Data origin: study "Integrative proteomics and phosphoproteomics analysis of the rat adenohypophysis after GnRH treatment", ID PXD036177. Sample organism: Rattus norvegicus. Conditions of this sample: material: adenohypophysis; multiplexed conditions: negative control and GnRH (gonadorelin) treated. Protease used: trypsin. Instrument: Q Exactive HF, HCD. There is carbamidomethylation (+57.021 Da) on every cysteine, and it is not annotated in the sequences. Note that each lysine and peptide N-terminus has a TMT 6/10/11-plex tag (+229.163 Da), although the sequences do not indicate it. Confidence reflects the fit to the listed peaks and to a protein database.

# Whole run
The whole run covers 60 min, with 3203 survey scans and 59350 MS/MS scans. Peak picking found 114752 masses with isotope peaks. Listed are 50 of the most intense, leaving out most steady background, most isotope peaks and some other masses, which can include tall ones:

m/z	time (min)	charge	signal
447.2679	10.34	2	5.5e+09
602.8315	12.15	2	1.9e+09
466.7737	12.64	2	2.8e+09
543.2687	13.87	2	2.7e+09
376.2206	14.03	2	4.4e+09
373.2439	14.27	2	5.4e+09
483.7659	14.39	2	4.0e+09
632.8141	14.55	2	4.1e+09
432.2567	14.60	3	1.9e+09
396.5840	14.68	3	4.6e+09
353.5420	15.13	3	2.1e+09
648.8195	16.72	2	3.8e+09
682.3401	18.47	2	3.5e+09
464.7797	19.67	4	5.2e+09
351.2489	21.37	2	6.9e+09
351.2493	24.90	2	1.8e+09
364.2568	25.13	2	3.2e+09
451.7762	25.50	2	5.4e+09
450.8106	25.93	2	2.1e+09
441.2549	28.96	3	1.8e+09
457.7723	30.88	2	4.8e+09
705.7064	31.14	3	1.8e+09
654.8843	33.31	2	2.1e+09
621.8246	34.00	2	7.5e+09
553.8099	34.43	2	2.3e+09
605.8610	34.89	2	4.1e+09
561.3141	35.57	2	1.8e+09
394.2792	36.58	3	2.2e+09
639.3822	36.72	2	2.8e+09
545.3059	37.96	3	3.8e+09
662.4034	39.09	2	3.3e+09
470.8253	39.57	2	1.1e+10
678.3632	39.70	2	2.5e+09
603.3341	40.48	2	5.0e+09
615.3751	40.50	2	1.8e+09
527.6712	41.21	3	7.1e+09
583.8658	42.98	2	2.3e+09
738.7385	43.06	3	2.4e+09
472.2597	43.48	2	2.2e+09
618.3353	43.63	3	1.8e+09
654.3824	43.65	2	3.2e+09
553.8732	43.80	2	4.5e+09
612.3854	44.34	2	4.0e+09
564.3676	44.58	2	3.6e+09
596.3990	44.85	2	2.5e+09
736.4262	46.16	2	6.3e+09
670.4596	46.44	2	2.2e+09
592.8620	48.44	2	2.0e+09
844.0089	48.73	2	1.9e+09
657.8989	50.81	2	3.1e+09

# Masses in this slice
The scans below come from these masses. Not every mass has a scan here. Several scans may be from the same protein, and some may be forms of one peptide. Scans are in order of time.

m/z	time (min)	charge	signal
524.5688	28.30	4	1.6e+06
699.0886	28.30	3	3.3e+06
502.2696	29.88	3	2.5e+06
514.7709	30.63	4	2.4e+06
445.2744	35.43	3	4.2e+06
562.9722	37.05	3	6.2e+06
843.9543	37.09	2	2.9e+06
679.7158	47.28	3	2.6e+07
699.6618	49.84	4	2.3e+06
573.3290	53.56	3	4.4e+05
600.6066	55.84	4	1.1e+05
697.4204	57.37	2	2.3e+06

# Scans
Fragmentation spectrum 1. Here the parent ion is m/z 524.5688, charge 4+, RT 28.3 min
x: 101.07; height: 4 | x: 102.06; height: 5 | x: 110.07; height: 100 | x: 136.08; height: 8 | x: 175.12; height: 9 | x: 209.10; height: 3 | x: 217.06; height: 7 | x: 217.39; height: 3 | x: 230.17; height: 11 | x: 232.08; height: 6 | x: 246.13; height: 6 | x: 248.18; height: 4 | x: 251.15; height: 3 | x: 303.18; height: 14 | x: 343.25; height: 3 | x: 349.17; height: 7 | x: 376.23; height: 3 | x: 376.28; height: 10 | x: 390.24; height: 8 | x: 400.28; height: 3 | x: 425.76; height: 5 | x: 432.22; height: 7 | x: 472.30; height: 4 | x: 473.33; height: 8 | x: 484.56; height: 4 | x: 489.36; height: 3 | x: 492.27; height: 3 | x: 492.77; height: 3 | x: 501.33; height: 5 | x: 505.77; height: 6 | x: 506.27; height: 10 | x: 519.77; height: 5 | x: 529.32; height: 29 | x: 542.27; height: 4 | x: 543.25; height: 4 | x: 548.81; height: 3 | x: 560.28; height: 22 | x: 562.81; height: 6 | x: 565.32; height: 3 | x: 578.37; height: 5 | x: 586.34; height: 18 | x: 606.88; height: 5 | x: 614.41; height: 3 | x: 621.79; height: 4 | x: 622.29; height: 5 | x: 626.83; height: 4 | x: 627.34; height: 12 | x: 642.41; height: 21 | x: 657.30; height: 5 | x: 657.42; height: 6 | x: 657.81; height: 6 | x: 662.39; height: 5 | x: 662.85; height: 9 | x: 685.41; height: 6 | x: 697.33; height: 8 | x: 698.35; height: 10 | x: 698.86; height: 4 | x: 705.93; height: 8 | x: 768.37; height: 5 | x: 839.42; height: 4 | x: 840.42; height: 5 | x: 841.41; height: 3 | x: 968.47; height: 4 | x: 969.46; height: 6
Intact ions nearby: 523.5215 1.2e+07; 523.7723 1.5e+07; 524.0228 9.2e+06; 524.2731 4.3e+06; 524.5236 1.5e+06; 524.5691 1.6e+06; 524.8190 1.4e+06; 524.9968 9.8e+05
Ions assigned:
ion	m/z
b3	586.34
cleaved tag	230.17
y1	376.28
y9++	705.93
y2	473.33
b4	685.41
a4	657.42
y6++	578.37
y7++	606.88
imm E	102.06
b2	472.30
b1	343.25
Rank 1: IENVPTGPNNKPK
Estimated confidence: 0.90
Protein: Peptidyl-prolyl cis-trans isomerase (Ppih, A6JZN2)
Likely also present: IGELHACIEAAHQEQR (4+), giving y1 175.12, y2 303.18, b2 400.28, y3 432.22, b3 529.32, y4 560.28, b4 642.41, y6 768.37, y7 839.42

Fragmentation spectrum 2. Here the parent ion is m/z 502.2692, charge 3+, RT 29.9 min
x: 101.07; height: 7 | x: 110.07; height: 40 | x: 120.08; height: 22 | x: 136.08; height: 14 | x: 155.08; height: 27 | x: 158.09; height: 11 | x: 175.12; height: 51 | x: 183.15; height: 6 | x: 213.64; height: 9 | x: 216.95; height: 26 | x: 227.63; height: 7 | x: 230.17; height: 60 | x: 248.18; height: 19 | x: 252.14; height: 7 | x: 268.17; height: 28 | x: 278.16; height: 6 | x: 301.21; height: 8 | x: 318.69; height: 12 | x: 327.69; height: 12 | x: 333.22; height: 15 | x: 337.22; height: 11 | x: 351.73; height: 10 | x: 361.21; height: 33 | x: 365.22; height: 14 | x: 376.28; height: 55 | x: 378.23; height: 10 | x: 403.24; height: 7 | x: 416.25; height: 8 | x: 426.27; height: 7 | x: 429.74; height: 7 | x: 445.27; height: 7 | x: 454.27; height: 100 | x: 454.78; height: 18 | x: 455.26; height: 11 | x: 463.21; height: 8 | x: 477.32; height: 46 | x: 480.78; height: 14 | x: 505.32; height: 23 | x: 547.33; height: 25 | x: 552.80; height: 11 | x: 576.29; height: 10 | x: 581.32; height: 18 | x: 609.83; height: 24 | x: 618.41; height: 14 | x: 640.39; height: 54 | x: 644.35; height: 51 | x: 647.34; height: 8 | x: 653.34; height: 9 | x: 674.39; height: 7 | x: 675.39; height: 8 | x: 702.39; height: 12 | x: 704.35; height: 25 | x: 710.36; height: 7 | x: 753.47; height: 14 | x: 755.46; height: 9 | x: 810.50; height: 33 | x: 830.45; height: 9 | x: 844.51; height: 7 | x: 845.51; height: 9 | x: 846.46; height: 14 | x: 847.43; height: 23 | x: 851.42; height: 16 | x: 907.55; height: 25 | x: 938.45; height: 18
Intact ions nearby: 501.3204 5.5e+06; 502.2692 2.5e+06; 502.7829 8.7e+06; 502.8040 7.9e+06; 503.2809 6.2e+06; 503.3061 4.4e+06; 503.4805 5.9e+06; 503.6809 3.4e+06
Ions assigned:
ion	m/z
b2	454.27
cleaved tag	230.17
y1	175.12
imm H	110.07
y6	704.35
imm F	120.08
y8	938.45
y7	851.42
b4++	327.69
b4-H2O++	318.69
y1-NH3	158.09
y4	576.29
y5	647.34
y3	463.21
imm Q	101.07
b2++	227.63
b6++	429.74
a2	426.27
Rank 1: SHISFGALCQR
Estimated confidence: 0.99
Protein: Protein dispatched homolog 2 (Disp2, D3ZBZ6)

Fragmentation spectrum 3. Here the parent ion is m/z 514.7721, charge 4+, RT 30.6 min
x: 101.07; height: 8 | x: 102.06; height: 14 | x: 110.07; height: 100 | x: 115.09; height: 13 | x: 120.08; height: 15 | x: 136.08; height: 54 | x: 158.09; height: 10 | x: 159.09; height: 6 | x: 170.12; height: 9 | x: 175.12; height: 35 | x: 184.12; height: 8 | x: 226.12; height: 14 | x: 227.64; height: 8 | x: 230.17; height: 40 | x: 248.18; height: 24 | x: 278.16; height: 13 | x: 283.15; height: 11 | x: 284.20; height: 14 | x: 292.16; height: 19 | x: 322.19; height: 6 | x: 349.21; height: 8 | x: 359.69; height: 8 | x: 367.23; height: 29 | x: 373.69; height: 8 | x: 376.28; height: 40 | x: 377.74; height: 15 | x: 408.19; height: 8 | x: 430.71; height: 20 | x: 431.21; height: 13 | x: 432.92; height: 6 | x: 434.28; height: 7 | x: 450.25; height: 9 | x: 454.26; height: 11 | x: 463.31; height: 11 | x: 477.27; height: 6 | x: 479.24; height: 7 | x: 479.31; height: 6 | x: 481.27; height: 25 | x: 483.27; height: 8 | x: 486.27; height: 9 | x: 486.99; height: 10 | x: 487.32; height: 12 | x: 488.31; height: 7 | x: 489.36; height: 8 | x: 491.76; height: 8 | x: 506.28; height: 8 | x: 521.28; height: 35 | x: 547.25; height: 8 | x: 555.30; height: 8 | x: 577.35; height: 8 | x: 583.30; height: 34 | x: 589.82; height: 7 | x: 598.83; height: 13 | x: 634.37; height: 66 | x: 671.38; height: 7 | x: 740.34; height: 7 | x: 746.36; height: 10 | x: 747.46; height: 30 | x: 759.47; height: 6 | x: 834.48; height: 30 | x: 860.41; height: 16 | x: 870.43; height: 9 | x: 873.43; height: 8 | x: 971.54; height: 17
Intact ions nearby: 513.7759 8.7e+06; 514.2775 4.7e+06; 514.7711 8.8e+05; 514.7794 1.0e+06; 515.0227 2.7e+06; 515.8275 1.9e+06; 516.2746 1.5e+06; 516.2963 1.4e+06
Ions assigned:
ion	m/z
imm H	110.07
y5	634.37
imm Y	136.08
cleaved tag	230.17
y4	521.28
y1	175.12
b3	583.30
y6	747.46
y7	834.48
b1	367.23
b5++	430.71
b3++	292.16
y8	971.54
b5	860.41
imm F	120.08
internal-PQ	226.12
imm E	102.06
y10++	598.83
b3-H2O++	283.15
b2	454.26
y1-NH3	158.09
b4	746.36
y8++	486.27
y3	450.25
b1++	184.12
b4++	373.69
b8+++	408.19
b2++	227.64
a3	555.30
imm Q	101.07
b6++	479.24
y10-H2O++	589.82
y2	322.19
y8-H2O++	477.27
Rank 1: HSEYNPQHSLLAQFR
Estimated confidence: 0.99
Protein: Mothers against decapentaplegic homolog 1 (Smad1, P97588)

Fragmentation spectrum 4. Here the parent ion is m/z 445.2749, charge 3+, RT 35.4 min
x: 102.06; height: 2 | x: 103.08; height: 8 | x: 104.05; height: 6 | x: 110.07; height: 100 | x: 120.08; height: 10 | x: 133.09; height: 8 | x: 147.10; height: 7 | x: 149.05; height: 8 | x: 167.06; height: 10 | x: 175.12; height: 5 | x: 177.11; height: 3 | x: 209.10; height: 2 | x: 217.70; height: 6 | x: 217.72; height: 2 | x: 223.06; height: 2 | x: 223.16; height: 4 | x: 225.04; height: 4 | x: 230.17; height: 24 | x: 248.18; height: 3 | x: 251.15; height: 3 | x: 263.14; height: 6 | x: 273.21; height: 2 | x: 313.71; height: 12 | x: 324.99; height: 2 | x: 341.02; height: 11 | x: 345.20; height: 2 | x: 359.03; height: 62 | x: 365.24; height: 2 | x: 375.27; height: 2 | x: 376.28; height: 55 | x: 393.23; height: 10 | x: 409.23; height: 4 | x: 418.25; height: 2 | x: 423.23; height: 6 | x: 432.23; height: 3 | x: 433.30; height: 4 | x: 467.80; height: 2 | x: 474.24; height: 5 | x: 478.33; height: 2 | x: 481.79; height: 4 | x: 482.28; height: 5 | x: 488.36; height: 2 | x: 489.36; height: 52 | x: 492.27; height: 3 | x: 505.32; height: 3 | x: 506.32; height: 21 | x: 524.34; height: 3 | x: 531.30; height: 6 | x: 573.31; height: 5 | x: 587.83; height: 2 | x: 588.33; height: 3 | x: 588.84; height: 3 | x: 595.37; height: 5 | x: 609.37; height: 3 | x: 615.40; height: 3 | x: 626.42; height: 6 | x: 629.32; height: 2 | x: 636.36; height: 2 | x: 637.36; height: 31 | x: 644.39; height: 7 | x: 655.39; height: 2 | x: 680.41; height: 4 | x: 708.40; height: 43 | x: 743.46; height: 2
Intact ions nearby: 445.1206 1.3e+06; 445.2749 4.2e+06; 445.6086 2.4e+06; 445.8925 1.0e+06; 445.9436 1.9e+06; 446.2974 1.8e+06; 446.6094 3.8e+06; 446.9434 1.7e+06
Ions assigned:
ion	m/z
imm H	110.07
y1	376.28
y2	489.36
b4	708.40
b3	637.36
cleaved tag	230.17
b2	506.32
y3++	313.71
b1	393.23
b5++	423.23
imm M	104.05
y3	626.42
internal-HL-CO	223.16
internal-HL	251.15
a3	609.37
a1	365.24
internal-AH	209.10
a2	478.33
Rank 1: YLMAHLK
Estimated confidence: 0.99
Protein: Chimaerin (Chn3, A0ABK0KWI1)

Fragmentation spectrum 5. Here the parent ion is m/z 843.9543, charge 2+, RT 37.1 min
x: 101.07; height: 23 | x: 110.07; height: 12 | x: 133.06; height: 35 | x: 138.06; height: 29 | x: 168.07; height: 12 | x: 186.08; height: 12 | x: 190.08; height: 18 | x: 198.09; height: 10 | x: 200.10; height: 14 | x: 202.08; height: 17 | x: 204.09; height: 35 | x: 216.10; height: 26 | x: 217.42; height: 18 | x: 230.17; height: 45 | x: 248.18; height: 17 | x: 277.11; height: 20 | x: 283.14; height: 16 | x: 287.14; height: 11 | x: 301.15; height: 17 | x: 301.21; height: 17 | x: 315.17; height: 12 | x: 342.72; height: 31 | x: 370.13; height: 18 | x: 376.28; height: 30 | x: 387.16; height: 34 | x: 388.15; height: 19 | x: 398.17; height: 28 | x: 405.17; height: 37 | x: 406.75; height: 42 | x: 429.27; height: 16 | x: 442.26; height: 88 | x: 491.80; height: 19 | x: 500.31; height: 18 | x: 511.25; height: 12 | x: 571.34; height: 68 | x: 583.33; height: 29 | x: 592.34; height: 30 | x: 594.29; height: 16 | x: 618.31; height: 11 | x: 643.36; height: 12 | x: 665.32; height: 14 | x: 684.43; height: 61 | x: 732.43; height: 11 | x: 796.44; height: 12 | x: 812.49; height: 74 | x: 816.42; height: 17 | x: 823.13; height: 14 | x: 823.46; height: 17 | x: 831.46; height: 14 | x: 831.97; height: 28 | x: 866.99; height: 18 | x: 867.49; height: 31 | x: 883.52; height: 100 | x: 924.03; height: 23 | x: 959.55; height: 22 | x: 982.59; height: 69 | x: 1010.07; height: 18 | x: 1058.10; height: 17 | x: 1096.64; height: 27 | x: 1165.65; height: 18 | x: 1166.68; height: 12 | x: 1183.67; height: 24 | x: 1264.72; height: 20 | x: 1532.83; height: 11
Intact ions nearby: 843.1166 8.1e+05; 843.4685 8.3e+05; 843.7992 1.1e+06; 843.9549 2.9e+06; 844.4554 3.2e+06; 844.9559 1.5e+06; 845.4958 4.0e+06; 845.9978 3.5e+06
Ions assigned:
ion	m/z
b7	883.52
b6	812.49
b8	982.59
b4	571.34
b5	684.43
cleaved tag	230.17
y4	405.17
y1	133.06
y4-H2O	387.16
b9	1096.64
internal-QS	216.10
b10	1183.67
imm Q	101.07
b11-H2O	1264.72
y3	277.11
y4-NH3	388.15
y2	190.08
b3	500.31
b10-H2O	1165.65
internal-VNS	301.15
internal-NS	202.08
b1	301.21
internal-VNS-H2O	283.14
b2	429.27
internal-QA	200.10
internal-SVQ	315.17
internal-QS-H2O	198.09
Rank 1: AQAALQAVNSVQSGN
Estimated confidence: 0.99
Protein: Polypyrimidine tract-binding protein 1 (Ptbp1, Q00438)

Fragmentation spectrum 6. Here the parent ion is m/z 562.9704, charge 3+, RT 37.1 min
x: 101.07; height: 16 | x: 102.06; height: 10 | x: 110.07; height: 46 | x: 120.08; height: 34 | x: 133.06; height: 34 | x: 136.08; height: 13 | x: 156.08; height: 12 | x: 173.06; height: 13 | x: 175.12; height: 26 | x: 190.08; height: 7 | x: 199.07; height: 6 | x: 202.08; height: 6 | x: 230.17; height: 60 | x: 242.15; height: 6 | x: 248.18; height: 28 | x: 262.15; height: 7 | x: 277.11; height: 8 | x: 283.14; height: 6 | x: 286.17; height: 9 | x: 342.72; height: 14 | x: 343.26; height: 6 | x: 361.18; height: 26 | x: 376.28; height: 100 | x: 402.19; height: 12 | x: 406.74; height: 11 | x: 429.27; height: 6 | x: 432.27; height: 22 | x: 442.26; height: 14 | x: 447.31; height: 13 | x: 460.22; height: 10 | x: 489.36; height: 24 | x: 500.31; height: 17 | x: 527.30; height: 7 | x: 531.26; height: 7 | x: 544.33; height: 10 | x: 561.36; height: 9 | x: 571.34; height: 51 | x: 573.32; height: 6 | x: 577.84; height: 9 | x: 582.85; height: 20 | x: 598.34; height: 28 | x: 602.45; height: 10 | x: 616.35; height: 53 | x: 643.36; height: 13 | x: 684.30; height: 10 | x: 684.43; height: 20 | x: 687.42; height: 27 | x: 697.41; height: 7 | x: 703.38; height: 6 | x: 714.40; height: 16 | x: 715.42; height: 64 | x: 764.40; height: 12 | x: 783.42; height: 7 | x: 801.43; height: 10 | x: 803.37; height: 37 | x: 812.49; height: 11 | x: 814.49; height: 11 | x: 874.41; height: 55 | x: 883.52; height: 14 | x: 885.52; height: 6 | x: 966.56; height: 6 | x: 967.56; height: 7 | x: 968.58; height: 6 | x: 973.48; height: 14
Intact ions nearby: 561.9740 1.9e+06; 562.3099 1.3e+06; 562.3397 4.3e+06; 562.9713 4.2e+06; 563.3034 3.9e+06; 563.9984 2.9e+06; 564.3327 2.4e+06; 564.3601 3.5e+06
The same neutral mass as scan 5, in a different charge state and at about the same time. Recurring here: scan 5's b3, b4, b5, b6, b7, y1, y2 and y3.
Ions assigned:
ion	m/z
cleaved tag	230.17
b4	571.34
y1	133.06
b5	684.43
b3	500.31
imm Q	101.07
b7	883.52
y2-NH3	173.06
b6	812.49
y3	277.11
y2	190.08
b2	429.27
Rank 1: AQAALQAVNSVQSGN
Estimated confidence: 0.99
Protein: Polypyrimidine tract-binding protein 1 (Ptbp1, Q00438)

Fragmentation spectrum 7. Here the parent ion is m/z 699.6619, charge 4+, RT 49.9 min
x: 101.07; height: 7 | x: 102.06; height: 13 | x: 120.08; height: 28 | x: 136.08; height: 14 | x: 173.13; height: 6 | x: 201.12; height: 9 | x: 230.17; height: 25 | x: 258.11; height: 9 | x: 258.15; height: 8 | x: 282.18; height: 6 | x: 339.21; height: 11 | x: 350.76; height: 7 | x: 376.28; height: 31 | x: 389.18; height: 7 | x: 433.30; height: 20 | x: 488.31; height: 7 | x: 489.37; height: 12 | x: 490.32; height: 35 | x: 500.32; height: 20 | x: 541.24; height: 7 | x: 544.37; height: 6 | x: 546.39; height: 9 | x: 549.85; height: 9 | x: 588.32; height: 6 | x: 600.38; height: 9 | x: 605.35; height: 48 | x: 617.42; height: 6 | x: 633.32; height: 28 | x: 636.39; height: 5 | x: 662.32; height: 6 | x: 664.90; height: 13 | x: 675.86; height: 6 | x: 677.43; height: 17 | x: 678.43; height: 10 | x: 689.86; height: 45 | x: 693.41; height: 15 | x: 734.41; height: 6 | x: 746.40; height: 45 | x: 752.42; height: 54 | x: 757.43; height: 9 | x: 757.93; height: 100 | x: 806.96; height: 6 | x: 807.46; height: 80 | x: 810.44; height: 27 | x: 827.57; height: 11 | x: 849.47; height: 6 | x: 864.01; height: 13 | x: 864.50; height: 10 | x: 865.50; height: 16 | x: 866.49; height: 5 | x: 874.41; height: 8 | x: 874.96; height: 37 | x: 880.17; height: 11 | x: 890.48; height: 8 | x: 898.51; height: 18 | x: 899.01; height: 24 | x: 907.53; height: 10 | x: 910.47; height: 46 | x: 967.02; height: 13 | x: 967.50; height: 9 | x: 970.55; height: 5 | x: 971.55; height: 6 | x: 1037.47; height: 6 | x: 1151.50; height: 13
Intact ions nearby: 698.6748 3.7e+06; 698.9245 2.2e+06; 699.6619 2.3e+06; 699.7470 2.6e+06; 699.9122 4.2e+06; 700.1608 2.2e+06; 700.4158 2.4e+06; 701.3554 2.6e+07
Ions assigned: none made
Rank 1: no confident match

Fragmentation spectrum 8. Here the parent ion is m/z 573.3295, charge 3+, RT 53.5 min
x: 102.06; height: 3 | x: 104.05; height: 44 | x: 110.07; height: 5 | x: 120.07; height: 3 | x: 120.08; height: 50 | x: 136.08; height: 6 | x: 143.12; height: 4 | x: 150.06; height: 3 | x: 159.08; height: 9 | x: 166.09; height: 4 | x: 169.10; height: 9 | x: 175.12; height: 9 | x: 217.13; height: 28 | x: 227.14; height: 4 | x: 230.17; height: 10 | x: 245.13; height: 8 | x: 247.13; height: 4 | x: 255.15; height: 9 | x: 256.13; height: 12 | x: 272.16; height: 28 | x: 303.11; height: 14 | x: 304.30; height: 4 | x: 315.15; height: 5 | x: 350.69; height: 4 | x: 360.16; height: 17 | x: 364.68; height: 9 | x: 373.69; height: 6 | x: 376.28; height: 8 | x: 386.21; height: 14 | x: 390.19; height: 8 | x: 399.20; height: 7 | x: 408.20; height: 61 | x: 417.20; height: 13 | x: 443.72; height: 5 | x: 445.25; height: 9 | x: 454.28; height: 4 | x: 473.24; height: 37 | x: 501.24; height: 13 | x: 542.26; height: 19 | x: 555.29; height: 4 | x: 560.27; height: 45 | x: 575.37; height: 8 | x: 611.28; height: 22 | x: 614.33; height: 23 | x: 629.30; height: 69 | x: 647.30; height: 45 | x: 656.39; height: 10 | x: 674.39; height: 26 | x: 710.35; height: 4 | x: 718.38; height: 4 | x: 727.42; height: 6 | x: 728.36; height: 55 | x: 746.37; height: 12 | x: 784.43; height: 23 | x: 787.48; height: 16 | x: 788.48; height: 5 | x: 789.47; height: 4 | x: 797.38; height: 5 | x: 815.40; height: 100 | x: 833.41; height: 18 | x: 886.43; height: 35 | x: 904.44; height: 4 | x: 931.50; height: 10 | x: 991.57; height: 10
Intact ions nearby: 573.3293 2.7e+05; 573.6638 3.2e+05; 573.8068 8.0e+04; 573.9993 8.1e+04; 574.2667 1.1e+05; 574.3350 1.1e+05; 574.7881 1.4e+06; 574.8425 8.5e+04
Ions assigned:
ion	m/z
imm F	120.08
b4	674.39
y7	784.43
y5	614.33
b5	787.48
y3	386.21
y4	501.24
y8	931.50
b7	991.57
b4-H2O	656.39
cleaved tag	230.17
y2-NH3	255.15
y1	175.12
y6	727.42
imm E	102.06
Rank 1: TLETIFGIIDNPR
Estimated confidence: 0.99
Protein: Modulator of apoptosis 1 (Moap1, Q5BJV6)

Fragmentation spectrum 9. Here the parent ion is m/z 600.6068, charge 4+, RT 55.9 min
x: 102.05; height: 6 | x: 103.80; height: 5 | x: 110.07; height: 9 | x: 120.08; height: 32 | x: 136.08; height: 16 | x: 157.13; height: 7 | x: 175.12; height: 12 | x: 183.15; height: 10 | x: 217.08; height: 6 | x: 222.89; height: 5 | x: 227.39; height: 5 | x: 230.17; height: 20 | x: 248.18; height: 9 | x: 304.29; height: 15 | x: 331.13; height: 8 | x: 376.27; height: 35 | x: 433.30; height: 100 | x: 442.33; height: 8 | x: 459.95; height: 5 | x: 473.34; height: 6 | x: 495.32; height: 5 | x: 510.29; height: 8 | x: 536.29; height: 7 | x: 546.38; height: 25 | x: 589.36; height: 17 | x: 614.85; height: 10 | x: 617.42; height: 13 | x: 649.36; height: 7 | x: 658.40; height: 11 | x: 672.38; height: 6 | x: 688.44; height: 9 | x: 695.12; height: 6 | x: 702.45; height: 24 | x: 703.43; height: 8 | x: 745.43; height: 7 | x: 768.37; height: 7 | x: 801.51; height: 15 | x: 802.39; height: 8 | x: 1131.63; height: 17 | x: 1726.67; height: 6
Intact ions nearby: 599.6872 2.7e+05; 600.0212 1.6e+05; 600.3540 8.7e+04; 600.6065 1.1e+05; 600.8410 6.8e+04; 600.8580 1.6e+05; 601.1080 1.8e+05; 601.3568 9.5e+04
Ions assigned:
ion	m/z
y2	433.30
y1	376.27
y3	546.38
b4	702.45
cleaved tag	230.17
b3	589.36
b8	1131.63
b5	801.51
y4	617.42
internal-SEN	331.13
b2	442.33
internal-PLLAD	510.29
imm E	102.05
internal-SE	217.08
Rank 1: IVM[Oxidation]LVSENPLLADAAALGK
Estimated confidence: 0.99
Protein: Ankyrin repeat and MYND domain containing 2 (Ankmy2, A0ABK0LW01)

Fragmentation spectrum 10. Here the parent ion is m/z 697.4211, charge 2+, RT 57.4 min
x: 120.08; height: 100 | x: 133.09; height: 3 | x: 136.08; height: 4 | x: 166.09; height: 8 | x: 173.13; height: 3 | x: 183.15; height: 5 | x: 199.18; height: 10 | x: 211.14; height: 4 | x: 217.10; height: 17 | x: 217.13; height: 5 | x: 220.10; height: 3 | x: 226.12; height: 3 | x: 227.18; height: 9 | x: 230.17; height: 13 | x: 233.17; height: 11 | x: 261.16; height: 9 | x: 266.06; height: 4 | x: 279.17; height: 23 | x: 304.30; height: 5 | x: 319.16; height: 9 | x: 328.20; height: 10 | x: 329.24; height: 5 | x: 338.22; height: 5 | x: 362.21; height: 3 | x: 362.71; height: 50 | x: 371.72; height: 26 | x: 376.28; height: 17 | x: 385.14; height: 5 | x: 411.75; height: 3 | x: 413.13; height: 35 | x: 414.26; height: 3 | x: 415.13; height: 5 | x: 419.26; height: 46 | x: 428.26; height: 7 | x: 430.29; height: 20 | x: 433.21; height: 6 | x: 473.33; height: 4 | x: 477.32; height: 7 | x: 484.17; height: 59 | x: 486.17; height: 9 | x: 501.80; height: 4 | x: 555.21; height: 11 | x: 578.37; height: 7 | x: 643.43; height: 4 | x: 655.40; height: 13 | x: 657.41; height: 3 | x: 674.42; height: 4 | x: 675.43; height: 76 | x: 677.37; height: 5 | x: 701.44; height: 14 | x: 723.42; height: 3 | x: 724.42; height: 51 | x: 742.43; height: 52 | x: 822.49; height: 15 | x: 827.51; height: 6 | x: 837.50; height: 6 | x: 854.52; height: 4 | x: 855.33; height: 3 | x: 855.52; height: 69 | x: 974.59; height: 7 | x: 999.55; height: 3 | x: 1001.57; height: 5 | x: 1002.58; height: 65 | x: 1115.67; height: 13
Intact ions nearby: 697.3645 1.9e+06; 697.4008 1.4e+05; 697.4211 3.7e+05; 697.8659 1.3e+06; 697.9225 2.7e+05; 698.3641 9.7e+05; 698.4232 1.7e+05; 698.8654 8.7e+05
Ions assigned:
ion	m/z
imm F	120.08
b6	855.52
b7	1002.58
b5	742.43
b5-H2O	724.42
y2	279.17
b2	430.29
b4	655.40
b8	1115.67
cleaved tag	230.17
internal-IL-CO	199.18
internal-IL	227.18
y2-H2O	261.16
y1	166.09
a7	974.59
b6-H2O	837.50
b1	329.24
internal-PQ	226.12
Rank 1: VTPQSLFILF
Estimated confidence: 0.99
Protein: Polypyrimidine tract-binding protein 1 (Ptbp1, Q00438)

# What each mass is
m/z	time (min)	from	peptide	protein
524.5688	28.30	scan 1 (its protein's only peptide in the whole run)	IENVPTGPNNKPK	Ppih (rests on one peptide)
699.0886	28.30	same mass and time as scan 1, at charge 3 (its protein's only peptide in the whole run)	IENVPTGPNNKPK	Ppih (rests on one peptide)
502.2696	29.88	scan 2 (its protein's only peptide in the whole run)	SHISFGALCQR	Disp2 (rests on one peptide)
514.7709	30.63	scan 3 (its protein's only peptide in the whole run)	HSEYNPQHSLLAQFR	Smad1 (rests on one peptide)
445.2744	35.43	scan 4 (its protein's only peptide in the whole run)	YLMAHLK	Chn3 (rests on one peptide)
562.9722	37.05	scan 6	AQAALQAVNSVQSGN	Ptbp1
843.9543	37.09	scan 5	AQAALQAVNSVQSGN	Ptbp1
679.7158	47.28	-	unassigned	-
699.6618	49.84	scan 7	unassigned	-
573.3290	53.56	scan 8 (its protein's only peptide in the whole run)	TLETIFGIIDNPR	Moap1 (rests on one peptide)
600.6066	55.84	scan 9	IVM[Oxidation]LVSENPLLADAAALGK	Ankmy2
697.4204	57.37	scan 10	VTPQSLFILF	Ptbp1

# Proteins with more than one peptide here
- Scans 5, 6 and 10: 2 peptides of Polypyrimidine tract-binding protein 1 (Ptbp1, Q00438). These scans cover residues 146-160 and 374-383 of its 556 residues.